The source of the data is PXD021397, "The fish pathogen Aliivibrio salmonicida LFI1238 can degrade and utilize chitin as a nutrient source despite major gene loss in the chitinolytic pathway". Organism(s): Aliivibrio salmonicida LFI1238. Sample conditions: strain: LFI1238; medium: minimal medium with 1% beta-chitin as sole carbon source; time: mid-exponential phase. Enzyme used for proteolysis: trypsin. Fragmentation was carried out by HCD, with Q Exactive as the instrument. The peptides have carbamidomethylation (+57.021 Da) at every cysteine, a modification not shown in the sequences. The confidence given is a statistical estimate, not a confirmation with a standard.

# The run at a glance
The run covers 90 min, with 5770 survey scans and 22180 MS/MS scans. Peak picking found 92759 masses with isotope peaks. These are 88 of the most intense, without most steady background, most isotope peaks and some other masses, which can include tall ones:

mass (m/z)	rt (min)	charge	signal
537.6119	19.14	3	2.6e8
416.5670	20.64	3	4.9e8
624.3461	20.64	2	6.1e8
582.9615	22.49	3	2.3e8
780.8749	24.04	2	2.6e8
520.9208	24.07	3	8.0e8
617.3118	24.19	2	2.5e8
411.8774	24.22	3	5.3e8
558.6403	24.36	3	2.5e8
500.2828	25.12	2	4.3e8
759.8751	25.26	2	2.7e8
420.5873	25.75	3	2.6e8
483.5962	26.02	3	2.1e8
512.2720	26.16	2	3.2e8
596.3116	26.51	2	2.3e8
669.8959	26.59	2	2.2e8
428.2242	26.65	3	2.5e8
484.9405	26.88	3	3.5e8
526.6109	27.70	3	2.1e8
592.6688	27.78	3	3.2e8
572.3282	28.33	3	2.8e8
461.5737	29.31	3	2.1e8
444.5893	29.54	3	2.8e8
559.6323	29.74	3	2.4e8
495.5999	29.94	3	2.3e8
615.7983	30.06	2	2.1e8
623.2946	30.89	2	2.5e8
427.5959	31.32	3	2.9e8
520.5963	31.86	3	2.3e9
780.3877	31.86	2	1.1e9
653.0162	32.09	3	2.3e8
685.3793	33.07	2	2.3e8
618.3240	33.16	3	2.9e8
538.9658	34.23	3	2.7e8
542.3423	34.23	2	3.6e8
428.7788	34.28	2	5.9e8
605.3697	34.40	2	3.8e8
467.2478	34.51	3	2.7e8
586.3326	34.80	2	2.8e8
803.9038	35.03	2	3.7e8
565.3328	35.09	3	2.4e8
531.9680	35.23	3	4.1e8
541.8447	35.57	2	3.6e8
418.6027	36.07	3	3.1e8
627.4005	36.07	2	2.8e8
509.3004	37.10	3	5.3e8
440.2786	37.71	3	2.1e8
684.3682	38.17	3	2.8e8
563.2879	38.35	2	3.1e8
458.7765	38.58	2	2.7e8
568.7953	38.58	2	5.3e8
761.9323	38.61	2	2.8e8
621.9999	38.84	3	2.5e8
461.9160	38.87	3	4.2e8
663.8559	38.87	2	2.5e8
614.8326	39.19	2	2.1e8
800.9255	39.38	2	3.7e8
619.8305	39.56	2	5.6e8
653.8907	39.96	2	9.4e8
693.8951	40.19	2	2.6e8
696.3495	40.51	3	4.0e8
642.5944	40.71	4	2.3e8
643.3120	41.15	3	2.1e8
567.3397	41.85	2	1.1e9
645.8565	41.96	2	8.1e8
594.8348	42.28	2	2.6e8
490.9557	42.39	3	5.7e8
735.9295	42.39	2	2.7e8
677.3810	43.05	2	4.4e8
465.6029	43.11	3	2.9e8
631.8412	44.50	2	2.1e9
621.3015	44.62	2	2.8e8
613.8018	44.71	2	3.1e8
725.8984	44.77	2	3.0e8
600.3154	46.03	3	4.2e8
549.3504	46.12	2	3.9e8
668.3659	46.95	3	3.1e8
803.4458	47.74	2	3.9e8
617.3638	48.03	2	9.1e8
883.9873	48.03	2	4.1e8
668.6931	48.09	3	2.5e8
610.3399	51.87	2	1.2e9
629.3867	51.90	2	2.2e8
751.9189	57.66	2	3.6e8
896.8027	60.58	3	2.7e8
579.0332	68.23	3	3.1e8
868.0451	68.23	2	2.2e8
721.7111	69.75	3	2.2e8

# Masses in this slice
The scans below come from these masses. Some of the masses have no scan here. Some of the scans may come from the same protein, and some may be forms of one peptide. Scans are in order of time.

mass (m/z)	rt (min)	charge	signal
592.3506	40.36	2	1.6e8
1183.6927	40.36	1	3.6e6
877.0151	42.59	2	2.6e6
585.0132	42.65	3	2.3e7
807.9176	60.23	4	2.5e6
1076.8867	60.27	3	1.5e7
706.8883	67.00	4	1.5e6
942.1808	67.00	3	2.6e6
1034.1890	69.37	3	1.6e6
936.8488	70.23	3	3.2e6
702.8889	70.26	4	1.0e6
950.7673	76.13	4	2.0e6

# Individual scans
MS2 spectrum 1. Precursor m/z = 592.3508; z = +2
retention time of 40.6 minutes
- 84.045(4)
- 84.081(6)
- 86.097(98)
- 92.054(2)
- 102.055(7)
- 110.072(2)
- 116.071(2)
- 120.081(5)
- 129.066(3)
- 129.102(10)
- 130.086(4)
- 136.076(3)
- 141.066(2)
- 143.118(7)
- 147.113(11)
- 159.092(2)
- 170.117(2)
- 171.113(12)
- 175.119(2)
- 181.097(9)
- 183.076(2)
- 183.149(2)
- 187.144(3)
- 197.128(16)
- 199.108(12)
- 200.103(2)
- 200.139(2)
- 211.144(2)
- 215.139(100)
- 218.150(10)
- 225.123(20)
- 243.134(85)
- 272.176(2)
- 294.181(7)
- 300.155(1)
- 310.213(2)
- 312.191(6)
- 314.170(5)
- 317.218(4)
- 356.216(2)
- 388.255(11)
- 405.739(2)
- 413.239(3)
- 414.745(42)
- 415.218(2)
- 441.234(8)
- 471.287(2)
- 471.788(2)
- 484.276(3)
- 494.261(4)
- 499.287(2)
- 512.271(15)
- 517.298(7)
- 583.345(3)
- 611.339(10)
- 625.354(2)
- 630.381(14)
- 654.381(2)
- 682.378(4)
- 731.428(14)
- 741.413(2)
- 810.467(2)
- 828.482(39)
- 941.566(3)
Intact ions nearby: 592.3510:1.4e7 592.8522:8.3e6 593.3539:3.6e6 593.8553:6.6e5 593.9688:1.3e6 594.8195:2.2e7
Assigned peaks: 84.045: immonium E-H2O, 84.081: immonium K-NH3, 86.097: immonium L/I, 102.055: a1+, 129.102: y1-H2O+, 130.086: y1-NH3+, 143.118: int(AV-CO), 147.113: y1+, 171.113: int(AV), 181.097: int(PT-H2O), 183.149: int(LP-CO), 199.108: int(PT), 200.139: y2-H2O+, 211.144: int(LP), 215.139: a2+, 218.150: y2+, 225.123: b2-H2O+, 243.134: b2+, 294.181: int(LPT-H2O), 300.155: int(EAV), 312.191: int(LPT), 314.170: int(LEA), 317.218: y3+, 356.216: b3+, 388.255: y4+, 405.739: y8-H2O++, 413.239: int(LEAV), 414.745: y8++, 415.218: int(TLEA), 441.234: int(PTLE), 471.287: y9++, 471.788: y9++ M+1, 499.287: y5-H2O+, 512.271: int(PTLEA), 517.298: y5+, 583.345: precursor-H2O++, 611.339: int(PTLEAV), 630.381: y6+, 731.428: y7+, 810.467: y8-H2O+, 828.482: y8+, 941.566: y9+
Assignment: ELLPTLEAVAK - high, 99%

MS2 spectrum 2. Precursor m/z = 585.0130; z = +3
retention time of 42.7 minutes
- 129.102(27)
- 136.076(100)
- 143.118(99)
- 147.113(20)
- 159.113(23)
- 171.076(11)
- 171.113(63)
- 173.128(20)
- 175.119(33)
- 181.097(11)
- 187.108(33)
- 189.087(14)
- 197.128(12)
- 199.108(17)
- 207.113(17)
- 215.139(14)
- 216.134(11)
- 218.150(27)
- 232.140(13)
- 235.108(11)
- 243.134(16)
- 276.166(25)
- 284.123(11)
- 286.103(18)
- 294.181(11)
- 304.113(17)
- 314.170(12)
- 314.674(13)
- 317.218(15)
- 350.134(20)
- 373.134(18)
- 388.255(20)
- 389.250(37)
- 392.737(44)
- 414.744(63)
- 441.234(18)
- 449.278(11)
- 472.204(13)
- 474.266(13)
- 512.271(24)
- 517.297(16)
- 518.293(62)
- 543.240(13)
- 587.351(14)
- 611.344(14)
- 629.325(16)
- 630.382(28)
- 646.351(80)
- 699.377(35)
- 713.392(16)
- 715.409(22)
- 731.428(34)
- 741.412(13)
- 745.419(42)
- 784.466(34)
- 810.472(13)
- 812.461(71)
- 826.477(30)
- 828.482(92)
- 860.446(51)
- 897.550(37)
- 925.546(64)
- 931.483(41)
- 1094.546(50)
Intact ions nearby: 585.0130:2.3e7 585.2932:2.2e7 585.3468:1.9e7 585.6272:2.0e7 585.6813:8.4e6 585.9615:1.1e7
Against scan 1, this peptide measures about 569.33 Da heavier. The peaks in common include that scan's y2+, y3+, y4+, y5+, y6+, y7+, y8+ and y8++. Moved by the same mass: scan 1's b2+ to 812.461 (b7+ here), b3+ to 925.546 (b8+ here).
Assigned peaks: 129.102: y1-H2O+, 147.113: y1+, 159.113: y3++, 187.108: b2+, 218.150: y2+, 284.123: b3-NH3+, 314.170: int(LEA), 317.218: y3+, 388.255: y4+, 414.744: y8++, 441.234: int(PTLE), 512.271: int(PTLEA), 517.297: y5+, 611.344: int(PTLEAV), 630.382: y6+, 699.377: b6+, 731.428: y7+, 784.466: a7+, 810.472: y8-H2O+, 812.461: b7+, 828.482: y8+, 897.550: a8+, 925.546: b8+
Assignment: VSNIRELLPTLEAVAK - high, 99%
Likely also present: AVSTDSVYADVQELTR, 3+, precursor 585.29. Ions: 171.113: b2+, 175.119: y1+, 276.166: y2+, 389.250: y3+, 518.293: y4+, 646.351: y5+, 745.419: y6+, 860.446: y7+, 931.483: y8+, 1094.546: y9+

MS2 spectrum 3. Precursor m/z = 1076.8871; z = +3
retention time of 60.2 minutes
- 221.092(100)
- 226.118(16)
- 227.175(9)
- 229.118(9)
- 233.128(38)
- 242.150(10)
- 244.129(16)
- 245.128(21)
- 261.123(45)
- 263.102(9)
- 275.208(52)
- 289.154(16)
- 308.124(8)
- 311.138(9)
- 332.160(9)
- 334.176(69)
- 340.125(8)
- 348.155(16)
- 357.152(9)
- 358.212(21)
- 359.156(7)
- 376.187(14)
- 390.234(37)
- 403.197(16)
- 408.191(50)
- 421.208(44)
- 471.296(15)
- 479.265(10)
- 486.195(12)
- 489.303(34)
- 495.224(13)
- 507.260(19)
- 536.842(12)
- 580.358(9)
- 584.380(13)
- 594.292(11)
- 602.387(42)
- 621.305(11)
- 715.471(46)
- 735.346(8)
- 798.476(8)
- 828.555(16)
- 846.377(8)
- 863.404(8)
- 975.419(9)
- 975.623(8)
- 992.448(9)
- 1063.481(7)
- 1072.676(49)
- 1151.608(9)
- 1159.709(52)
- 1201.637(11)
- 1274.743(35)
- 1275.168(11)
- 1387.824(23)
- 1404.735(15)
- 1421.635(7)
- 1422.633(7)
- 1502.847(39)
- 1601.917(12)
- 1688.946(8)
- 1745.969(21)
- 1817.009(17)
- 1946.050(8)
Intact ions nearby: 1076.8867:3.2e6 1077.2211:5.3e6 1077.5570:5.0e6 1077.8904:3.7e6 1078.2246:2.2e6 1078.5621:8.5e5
Assigned peaks: 221.092: b2+, 227.175: int(IL), 229.118: int(DL), 233.128: int(PY-CO), 244.129: int(DK), 245.128: int(PF), 261.123: int(PY), 275.208: y2+, 311.138: int(YF), 332.160: int(SPF), 334.176: b3+, 348.155: int(SPY), 357.152: int(NNQ), 358.212: int(PFI), 359.156: int(GSVD), 390.234: y3+, 403.197: b4-H2O+, 408.191: int(PYF), 421.208: b4+, 471.296: y4-H2O+, 486.195: int(NNQE), 489.303: y4+, 495.224: int(SPYF), 507.260: int(PYFV), 536.842: y9++, 580.358: y10++, 584.380: y5-H2O+, 602.387: y5+, 621.305: int(PYFVN), 715.471: y6+, 735.346: int(PYFVNN), 828.555: y7+, 975.623: y8+, 1072.676: y9+, 1151.608: y21++, 1159.709: y10+, 1274.743: y11+, 1387.824: y12+, 1404.735: y25++, 1502.847: y13+, 1601.917: y14+, 1688.946: y15+, 1745.969: y16+, 1817.009: y17+, 1946.050: y18+
Assignment: GYLSPYFVNNQEAGSVDLDSPFILLVDKK - high, 99%

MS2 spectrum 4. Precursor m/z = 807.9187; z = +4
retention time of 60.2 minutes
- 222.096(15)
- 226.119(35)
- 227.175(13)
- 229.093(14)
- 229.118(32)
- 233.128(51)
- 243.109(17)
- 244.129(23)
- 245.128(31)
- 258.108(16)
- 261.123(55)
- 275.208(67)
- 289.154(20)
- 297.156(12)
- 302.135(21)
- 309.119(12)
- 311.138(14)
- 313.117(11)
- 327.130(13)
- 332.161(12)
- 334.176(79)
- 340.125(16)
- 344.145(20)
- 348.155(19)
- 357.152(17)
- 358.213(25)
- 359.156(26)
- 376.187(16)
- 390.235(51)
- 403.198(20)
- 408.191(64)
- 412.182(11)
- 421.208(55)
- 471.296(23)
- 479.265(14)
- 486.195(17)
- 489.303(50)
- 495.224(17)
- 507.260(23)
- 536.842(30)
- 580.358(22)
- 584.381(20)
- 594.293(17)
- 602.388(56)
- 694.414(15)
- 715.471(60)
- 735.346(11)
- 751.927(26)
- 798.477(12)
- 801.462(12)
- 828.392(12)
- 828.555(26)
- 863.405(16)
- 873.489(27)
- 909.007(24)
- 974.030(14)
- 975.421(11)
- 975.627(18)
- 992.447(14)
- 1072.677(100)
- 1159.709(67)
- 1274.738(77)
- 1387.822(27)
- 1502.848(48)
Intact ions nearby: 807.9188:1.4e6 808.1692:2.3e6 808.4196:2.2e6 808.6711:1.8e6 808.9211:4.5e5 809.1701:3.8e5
Same neutral mass as scan 3, in a different charge state and at about the same time. The peaks in common include scan 3's y8+, y9+, y9++, y10+, y10++, y11+, y12+ and y13+.
Assigned peaks: 227.175: int(IL), 229.093: int(NN), 229.118: int(DL), 233.128: int(PY-CO), 243.109: int(NQ), 244.129: int(DK), 245.128: int(PF), 258.108: int(QE), 261.123: int(PY), 275.208: y2+, 302.135: int(SVD), 311.138: int(YF), 332.161: int(SPF), 334.176: b3+, 344.145: int(DLD), 348.155: int(SPY), 357.152: int(NNQ), 358.213: int(PFI), 359.156: int(GSVD), 390.235: y3+, 403.198: b4-H2O+, 408.191: int(PYF), 421.208: b4+, 471.296: y4-H2O+, 486.195: int(NNQE), 489.303: y4+, 495.224: int(SPYF), 507.260: int(PYFV), 536.842: y9++, 580.358: y10++, 584.381: y5-H2O+, 602.388: y5+, 694.414: y12++, 715.471: y6+, 735.346: int(PYFVNN), 751.927: y13++, 801.462: y14++, 828.392: b7+, 828.555: y7+, 873.489: y16++, 909.007: y17++, 975.627: y8+, 1072.677: y9+, 1159.709: y10+, 1274.738: y11+, 1387.822: y12+, 1502.848: y13+
Assignment: GYLSPYFVNNQEAGSVDLDSPFILLVDKK - high, 99%

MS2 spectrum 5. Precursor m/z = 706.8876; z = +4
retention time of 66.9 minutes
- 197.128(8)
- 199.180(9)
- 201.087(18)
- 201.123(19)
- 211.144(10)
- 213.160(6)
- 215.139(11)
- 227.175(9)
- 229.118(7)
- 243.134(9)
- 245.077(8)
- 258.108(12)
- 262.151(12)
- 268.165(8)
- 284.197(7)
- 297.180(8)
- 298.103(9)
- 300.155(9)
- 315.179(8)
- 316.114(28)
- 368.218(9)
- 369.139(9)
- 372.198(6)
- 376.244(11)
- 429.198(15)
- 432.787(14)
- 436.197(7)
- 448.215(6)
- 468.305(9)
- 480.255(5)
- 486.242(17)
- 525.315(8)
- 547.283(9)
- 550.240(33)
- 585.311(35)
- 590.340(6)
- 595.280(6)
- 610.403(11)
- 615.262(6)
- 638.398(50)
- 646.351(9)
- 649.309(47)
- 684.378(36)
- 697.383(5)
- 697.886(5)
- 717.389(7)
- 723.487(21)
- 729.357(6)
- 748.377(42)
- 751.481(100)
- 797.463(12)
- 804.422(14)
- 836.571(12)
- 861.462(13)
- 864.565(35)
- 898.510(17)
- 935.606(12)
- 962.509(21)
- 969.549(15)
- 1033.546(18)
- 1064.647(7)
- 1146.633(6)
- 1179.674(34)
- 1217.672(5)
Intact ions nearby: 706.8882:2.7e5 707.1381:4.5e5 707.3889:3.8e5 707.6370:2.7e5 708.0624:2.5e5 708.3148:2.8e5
Assigned peaks: 197.128: int(TL-H2O), 199.180: int(LL-CO), 201.087: int(AE), 201.123: int(DI-CO), 211.144: int(PL), 213.160: int(LV), 215.139: int(TL), 227.175: int(LL), 229.118: int(DI), 243.134: int(IE), 245.077: int(ED), 258.108: int(GEA), 298.103: int(AED-H2O), 300.155: int(IEG), 315.179: b3+, 316.114: int(AED), 372.198: y3-CH4SO+, 376.244: b7++, 429.198: int(IAED), 432.787: b8++, 436.197: y3+, 468.305: b9++, 486.242: y4-CH4SO+, 525.315: b5+, 550.240: y4+, 585.311: y5-CH4SO+, 590.340: b11++, 610.403: a6+, 638.398: b6+, 649.309: y5+, 684.378: y6-CH4SO+, 723.487: a7+, 748.377: y6+, 751.481: b7+, 797.463: y7-CH4SO+, 836.571: a8+, 861.462: y7+, 864.565: b8+, 898.510: y8-CH4SO+, 935.606: b9+, 962.509: y8+, 969.549: y9-CH4SO+, 1033.546: y9+, 1064.647: b10+, 1146.633: y10+, 1179.674: b11+, 1217.672: y11+
Assignment: ASRPLLIIAEDIEGEALATLVVNNM[Oxidation]R - high, 99%

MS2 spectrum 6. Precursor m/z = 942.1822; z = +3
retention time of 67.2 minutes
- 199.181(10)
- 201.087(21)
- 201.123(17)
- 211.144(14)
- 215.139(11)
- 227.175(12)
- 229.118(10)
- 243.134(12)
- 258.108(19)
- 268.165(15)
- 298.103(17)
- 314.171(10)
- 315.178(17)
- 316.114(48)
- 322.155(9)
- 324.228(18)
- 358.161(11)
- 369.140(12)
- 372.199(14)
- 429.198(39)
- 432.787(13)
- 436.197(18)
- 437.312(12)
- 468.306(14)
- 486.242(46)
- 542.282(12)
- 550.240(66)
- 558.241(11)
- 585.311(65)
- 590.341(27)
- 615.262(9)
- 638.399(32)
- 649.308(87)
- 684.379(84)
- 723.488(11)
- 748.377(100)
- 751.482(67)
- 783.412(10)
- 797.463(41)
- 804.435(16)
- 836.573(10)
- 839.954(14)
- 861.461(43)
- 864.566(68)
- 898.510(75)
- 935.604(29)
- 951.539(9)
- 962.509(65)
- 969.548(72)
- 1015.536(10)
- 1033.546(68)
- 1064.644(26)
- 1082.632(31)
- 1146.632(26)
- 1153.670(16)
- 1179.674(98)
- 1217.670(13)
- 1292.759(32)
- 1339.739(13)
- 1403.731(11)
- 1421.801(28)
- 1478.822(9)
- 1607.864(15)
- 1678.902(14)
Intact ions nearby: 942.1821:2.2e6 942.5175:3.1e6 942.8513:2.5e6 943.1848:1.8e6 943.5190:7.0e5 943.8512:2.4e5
The same neutral mass as scan 5, at another charge and at about the same time. The peaks in common include that scan's y4+, y5+, y6+, y7+, y8+, y9+, y10+ and y11+.
Assigned peaks: 199.181: int(LL-CO), 201.087: int(AE), 201.123: int(DI-CO), 211.144: int(PL), 215.139: int(TL), 227.175: int(LL), 229.118: int(DI), 243.134: int(IE), 258.108: int(GEA), 298.103: int(AED-H2O), 314.171: int(IAE), 315.178: b3+, 316.114: int(AED), 322.155: y2+, 324.228: int(PLL), 358.161: int(EDI), 372.199: y3-CH4SO+, 429.198: int(IAED), 432.787: b8++, 436.197: y3+, 437.312: int(PLLI), 468.306: b9++, 486.242: y4-CH4SO+, 550.240: y4+, 585.311: y5-CH4SO+, 590.341: b11++, 638.399: b6+, 649.308: y5+, 684.379: y6-CH4SO+, 723.488: a7+, 748.377: y6+, 751.482: b7+, 797.463: y7-CH4SO+, 804.435: b15++, 836.573: a8+, 839.954: b16++, 861.461: y7+, 864.566: b8+, 898.510: y8-CH4SO+, 935.604: b9+, 962.509: y8+, 969.548: y9-CH4SO+, 1015.536: y9-H2O+, 1033.546: y9+, 1064.644: b10+, 1082.632: y10-CH4SO+, 1146.632: y10+, 1153.670: y11-CH4SO+, 1179.674: b11+, 1217.670: y11+, 1292.759: b12+, 1339.739: y13-CH4SO+, 1403.731: y13+, 1421.801: b13+, 1478.822: b14+, 1607.864: b15+, 1678.902: b16+
Assignment: ASRPLLIIAEDIEGEALATLVVNNM[Oxidation]R - high, 99%

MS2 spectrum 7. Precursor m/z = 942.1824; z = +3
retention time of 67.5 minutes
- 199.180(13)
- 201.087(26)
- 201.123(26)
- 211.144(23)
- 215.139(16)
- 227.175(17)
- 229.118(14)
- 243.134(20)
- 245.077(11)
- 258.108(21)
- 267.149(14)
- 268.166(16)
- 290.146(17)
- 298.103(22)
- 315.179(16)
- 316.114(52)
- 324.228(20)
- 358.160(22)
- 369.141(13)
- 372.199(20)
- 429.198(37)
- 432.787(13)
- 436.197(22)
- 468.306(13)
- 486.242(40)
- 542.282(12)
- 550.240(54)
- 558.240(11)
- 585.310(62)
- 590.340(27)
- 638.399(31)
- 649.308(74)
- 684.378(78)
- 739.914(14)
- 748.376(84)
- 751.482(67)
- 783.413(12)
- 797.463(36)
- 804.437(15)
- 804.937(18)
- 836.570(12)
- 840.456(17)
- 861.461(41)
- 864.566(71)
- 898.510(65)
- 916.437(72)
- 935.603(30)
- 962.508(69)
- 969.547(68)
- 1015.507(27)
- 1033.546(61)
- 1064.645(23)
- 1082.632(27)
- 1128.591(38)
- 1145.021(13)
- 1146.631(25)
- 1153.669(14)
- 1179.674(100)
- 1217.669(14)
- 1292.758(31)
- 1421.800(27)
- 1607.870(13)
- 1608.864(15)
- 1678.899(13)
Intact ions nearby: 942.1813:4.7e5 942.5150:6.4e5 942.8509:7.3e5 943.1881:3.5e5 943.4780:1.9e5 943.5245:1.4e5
Same precursor as scan 6 and at about the same time. The peaks in common include scan 6's y4+, y5+, y6+, y7+, y8+, y9+, y10+ and y11+.
Assigned peaks: 199.180: int(LL-CO), 201.087: int(AE), 201.123: int(DI-CO), 211.144: int(PL), 215.139: int(TL), 227.175: int(LL), 229.118: int(DI), 243.134: int(IE), 245.077: int(ED), 258.108: int(GEA), 298.103: int(AED-H2O), 315.179: b3+, 316.114: int(AED), 324.228: int(PLL), 358.160: int(EDI), 372.199: y3-CH4SO+, 429.198: int(IAED), 432.787: b8++, 436.197: y3+, 468.306: b9++, 486.242: y4-CH4SO+, 550.240: y4+, 585.310: y5-CH4SO+, 590.340: b11++, 638.399: b6+, 649.308: y5+, 684.378: y6-CH4SO+, 739.914: b14++, 748.376: y6+, 751.482: b7+, 797.463: y7-CH4SO+, 804.437: b15++, 804.937: b15++ M+1, 836.570: a8+, 861.461: y7+, 864.566: b8+, 898.510: y8-CH4SO+, 935.603: b9+, 962.508: y8+, 969.547: y9-CH4SO+, 1033.546: y9+, 1064.645: b10+, 1082.632: y10-CH4SO+, 1146.631: y10+, 1153.669: y11-CH4SO+, 1179.674: b11+, 1217.669: y11+, 1292.758: b12+, 1421.800: b13+, 1607.870: b15+, 1608.864: b15+ M+1, 1678.899: b16+
Assignment: ASRPLLIIAEDIEGEALATLVVNNM[Oxidation]R - high, 99%

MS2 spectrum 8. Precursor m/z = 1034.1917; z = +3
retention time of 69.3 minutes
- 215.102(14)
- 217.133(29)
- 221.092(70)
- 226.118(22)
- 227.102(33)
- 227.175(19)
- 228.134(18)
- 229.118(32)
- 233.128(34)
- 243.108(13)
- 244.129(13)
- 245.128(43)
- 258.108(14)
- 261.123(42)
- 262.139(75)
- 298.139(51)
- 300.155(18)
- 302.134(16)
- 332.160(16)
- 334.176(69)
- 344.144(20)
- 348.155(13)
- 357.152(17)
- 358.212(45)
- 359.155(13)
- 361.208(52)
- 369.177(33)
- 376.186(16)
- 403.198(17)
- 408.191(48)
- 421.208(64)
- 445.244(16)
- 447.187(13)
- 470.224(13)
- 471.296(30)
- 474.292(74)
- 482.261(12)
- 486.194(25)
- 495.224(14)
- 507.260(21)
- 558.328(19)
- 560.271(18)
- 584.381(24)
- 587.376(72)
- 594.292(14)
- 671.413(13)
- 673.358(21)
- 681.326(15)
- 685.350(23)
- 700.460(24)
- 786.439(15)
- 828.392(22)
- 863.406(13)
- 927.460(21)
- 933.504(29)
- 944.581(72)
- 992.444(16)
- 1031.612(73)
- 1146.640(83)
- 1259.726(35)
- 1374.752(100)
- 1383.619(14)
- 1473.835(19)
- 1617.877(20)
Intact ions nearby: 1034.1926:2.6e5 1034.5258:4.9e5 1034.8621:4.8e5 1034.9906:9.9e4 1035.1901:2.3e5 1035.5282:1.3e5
Relative to scan 3, the neutral mass is about 128.09 Da lighter. Recurring here: that scan's b2+, b3+ and b4+. Shifted by that mass: scan 3's y4+ to 361.208 (y3+ here), y5+ to 474.292 (y4+ here), y6+ to 587.376 (y5+ here), y7+ to 700.460 (y6+ here), y9+ to 944.581 (y8+ here).
Assigned peaks: 215.102: int(VD), 217.133: int(PF-CO), 221.092: b2+, 227.175: int(IL), 229.118: int(DL), 233.128: int(PY-CO), 243.108: int(NQ), 244.129: y2-H2O+, 245.128: int(PF), 258.108: int(QE), 261.123: int(PY), 262.139: y2+, 302.134: int(SVD), 332.160: int(SPF), 334.176: b3+, 344.144: int(DLD), 348.155: int(SPY), 357.152: int(NNQ), 358.212: int(PFI), 359.155: int(GSVD), 361.208: y3+, 403.198: b4-H2O+, 408.191: int(PYF), 421.208: b4+, 445.244: int(SPFI), 447.187: int(DSPF), 471.296: int(PFIL), 474.292: y4+, 486.194: int(NNQE), 495.224: int(SPYF), 507.260: int(PYFV), 584.381: int(PFILL), 587.376: y5+, 681.326: b6+, 700.460: y6+, 828.392: b7+, 927.460: b8+, 944.581: y8+, 1031.612: y9+, 1146.640: y10+, 1259.726: y11+, 1374.752: y12+, 1617.877: y15+
Assignment: GYLSPYFVNNQEAGSVDLDSPFILLVDK - high, 99%

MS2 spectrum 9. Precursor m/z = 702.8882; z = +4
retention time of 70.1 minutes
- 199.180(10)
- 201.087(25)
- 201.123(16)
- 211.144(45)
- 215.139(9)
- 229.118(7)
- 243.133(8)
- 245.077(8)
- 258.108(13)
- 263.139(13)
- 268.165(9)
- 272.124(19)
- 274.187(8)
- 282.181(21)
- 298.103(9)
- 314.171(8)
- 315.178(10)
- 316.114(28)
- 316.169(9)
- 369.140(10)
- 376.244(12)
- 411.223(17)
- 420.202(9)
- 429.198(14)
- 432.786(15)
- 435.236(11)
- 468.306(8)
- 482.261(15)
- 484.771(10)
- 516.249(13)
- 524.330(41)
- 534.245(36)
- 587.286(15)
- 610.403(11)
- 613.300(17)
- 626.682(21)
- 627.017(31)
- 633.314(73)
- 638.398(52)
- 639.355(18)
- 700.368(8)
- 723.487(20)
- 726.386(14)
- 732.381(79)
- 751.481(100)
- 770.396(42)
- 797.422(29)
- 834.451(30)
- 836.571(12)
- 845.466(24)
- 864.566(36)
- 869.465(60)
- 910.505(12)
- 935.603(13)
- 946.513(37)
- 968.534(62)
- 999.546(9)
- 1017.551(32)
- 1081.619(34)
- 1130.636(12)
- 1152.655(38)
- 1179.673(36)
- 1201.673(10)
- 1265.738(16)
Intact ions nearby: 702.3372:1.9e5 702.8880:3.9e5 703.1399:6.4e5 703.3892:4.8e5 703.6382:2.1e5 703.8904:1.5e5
Against scan 5, this peptide measures about 16.00 Da lighter. The peaks in common include that scan's b6+, b7+, b7++, b8+, b8++, b9+, b9++ and b11+. Moved by the same mass: that scan's y3+ to 420.202, y4+ to 534.245, y5+ to 633.314, y6+ to 732.381, y7+ to 845.466.
Assigned peaks: 201.087: int(AE), 201.123: int(DI-CO), 211.144: int(PL), 215.139: int(TL), 229.118: int(DI), 243.133: int(IE), 245.077: int(ED), 258.108: int(GEA), 298.103: int(AED-H2O), 314.171: int(IAE), 315.178: b3+, 316.114: int(AED), 376.244: b7++, 420.202: y3+, 429.198: int(IAED), 432.786: b8++, 468.306: b9++, 534.245: y4+, 610.403: a6+, 633.314: y5+, 638.398: b6+, 723.487: a7+, 732.381: y6+, 751.481: b7+, 836.571: a8+, 845.466: y7+, 864.566: b8+, 935.603: b9+, 946.513: y8+, 999.546: y9-H2O+, 1017.551: y9+, 1130.636: y10+, 1179.673: b11+, 1201.673: y11+
Assignment: ASRPLLIIAEDIEGEALATLVVNNMR - high, 99%

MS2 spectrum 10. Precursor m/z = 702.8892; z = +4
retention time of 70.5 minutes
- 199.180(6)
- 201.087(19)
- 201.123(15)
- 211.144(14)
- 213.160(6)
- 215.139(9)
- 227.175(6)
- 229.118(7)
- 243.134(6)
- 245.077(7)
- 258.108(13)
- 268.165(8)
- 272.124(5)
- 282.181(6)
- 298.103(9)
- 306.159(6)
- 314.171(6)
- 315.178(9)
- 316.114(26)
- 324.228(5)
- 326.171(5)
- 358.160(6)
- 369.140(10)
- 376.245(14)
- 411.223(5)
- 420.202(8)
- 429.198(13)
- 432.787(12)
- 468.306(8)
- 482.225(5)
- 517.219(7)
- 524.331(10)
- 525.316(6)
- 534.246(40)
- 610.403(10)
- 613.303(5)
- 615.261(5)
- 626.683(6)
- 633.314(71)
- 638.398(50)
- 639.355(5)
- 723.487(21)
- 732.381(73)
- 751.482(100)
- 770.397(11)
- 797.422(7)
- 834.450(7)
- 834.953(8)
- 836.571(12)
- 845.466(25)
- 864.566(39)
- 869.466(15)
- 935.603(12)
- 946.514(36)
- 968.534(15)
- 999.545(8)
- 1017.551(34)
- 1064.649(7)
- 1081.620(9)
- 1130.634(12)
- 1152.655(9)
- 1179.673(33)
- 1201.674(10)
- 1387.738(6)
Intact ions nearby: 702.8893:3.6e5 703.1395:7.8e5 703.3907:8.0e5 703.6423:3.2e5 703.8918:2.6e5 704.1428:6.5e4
Same precursor as scan 9 and at about the same time. The peaks in common include that scan's y4+, y5+, y6+, y7+, y8+, y9+, y10+ and y11+.
Assigned peaks: 199.180: int(LL-CO), 201.087: int(AE), 201.123: int(DI-CO), 211.144: int(PL), 213.160: int(LV), 215.139: int(TL), 227.175: int(LL), 229.118: int(DI), 243.134: int(IE), 245.077: int(ED), 258.108: int(GEA), 298.103: int(AED-H2O), 306.159: y2+, 314.171: int(IAE), 315.178: b3+, 316.114: int(AED), 324.228: int(PLL), 358.160: int(EDI), 376.245: b7++, 420.202: y3+, 429.198: int(IAED), 432.787: b8++, 468.306: b9++, 517.219: y4-NH3+, 525.316: b5+, 534.246: y4+, 610.403: a6+, 633.314: y5+, 638.398: b6+, 723.487: a7+, 732.381: y6+, 751.482: b7+, 836.571: a8+, 845.466: y7+, 864.566: b8+, 935.603: b9+, 946.514: y8+, 999.545: y9-H2O+, 1017.551: y9+, 1064.649: b10+, 1130.634: y10+, 1179.673: b11+, 1201.674: y11+, 1387.738: y13+
Assignment: ASRPLLIIAEDIEGEALATLVVNNMR - high, 99%

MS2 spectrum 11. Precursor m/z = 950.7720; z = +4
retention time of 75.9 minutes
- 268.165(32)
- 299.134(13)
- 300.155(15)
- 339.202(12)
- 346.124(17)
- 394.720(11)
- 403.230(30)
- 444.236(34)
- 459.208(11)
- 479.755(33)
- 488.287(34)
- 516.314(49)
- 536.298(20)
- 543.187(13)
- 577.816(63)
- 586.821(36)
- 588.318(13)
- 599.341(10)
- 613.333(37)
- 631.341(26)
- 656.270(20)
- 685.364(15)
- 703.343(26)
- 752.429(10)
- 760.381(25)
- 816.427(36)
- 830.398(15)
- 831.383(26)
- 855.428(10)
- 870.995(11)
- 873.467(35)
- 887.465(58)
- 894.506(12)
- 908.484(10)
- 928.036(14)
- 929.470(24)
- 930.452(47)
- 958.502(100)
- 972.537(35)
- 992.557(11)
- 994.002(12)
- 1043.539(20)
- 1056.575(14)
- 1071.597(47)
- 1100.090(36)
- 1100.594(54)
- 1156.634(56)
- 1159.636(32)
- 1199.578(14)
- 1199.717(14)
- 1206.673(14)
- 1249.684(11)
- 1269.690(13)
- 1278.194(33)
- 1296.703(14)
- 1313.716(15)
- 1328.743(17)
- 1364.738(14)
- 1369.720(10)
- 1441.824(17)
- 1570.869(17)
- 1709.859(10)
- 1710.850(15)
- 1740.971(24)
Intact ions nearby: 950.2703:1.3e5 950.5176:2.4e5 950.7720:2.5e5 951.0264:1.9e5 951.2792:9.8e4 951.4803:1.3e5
Assigned peaks: 300.155: int(DIA), 346.124: int(SEE), 403.230: y4+, 444.236: b8++, 459.208: int(ISEE), 479.755: b9++, 516.314: y5+, 536.298: b10++, 577.816: b11-H2O++, 586.821: b11++, 588.318: b5+, 613.333: y6-H2O+, 631.341: y6+, 685.364: b14-H2O++, 703.343: b6+, 752.429: b7-CH4SO+, 760.381: y7+, 816.427: b7+, 870.995: y16++, 873.467: y8+, 887.465: b8+, 894.506: b9-CH4SO+, 908.484: b18++, 958.502: b9+, 972.537: y9+, 1056.575: y19++, 1071.597: b10+, 1100.090: y20++, 1100.594: y20++ M+1, 1156.634: y21++, 1249.684: y23++, 1269.690: y24-NH3++, 1278.194: y24++, 1313.716: y25++, 1328.743: y12+, 1369.720: b14-H2O+, 1441.824: y13+, 1570.869: y14+, 1740.971: y16+
Assignment: KAM[Oxidation]LQDIAALTAGSVISEEIGLELEKVVLEDLGQAK at M+2 - high, 99%

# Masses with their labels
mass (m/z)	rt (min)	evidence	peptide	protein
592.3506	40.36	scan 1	ELLPTLEAVAK	groL1
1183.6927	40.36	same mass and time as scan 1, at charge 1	ELLPTLEAVAK	groL1
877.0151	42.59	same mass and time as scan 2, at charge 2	VSNIRELLPTLEAVAK	groL1
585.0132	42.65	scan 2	VSNIRELLPTLEAVAK	groL1
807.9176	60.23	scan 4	GYLSPYFVNNQEAGSVDLDSPFILLVDKK	groL1
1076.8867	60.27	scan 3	GYLSPYFVNNQEAGSVDLDSPFILLVDKK	groL1
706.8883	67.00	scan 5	ASRPLLIIAEDIEGEALATLVVNNM[Oxidation]R	groL1
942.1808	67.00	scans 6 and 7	ASRPLLIIAEDIEGEALATLVVNNM[Oxidation]R	groL1
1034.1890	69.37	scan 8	GYLSPYFVNNQEAGSVDLDSPFILLVDK	groL1
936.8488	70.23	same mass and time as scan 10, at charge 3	ASRPLLIIAEDIEGEALATLVVNNMR	groL1
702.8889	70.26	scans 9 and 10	ASRPLLIIAEDIEGEALATLVVNNMR	groL1
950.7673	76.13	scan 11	KAM[Oxidation]LQDIAALTAGSVISEEIGLELEKVVLEDLGQAK at M+2	groL1

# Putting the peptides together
- Scans 1, 2, 3, 4, 5, 6, 7, 8, 9, 10 and 11: 6 peptides of Chaperonin GroEL (groL1, B6ENX0). These scans cover residues 198-268 and 286-321 of its 545 residues.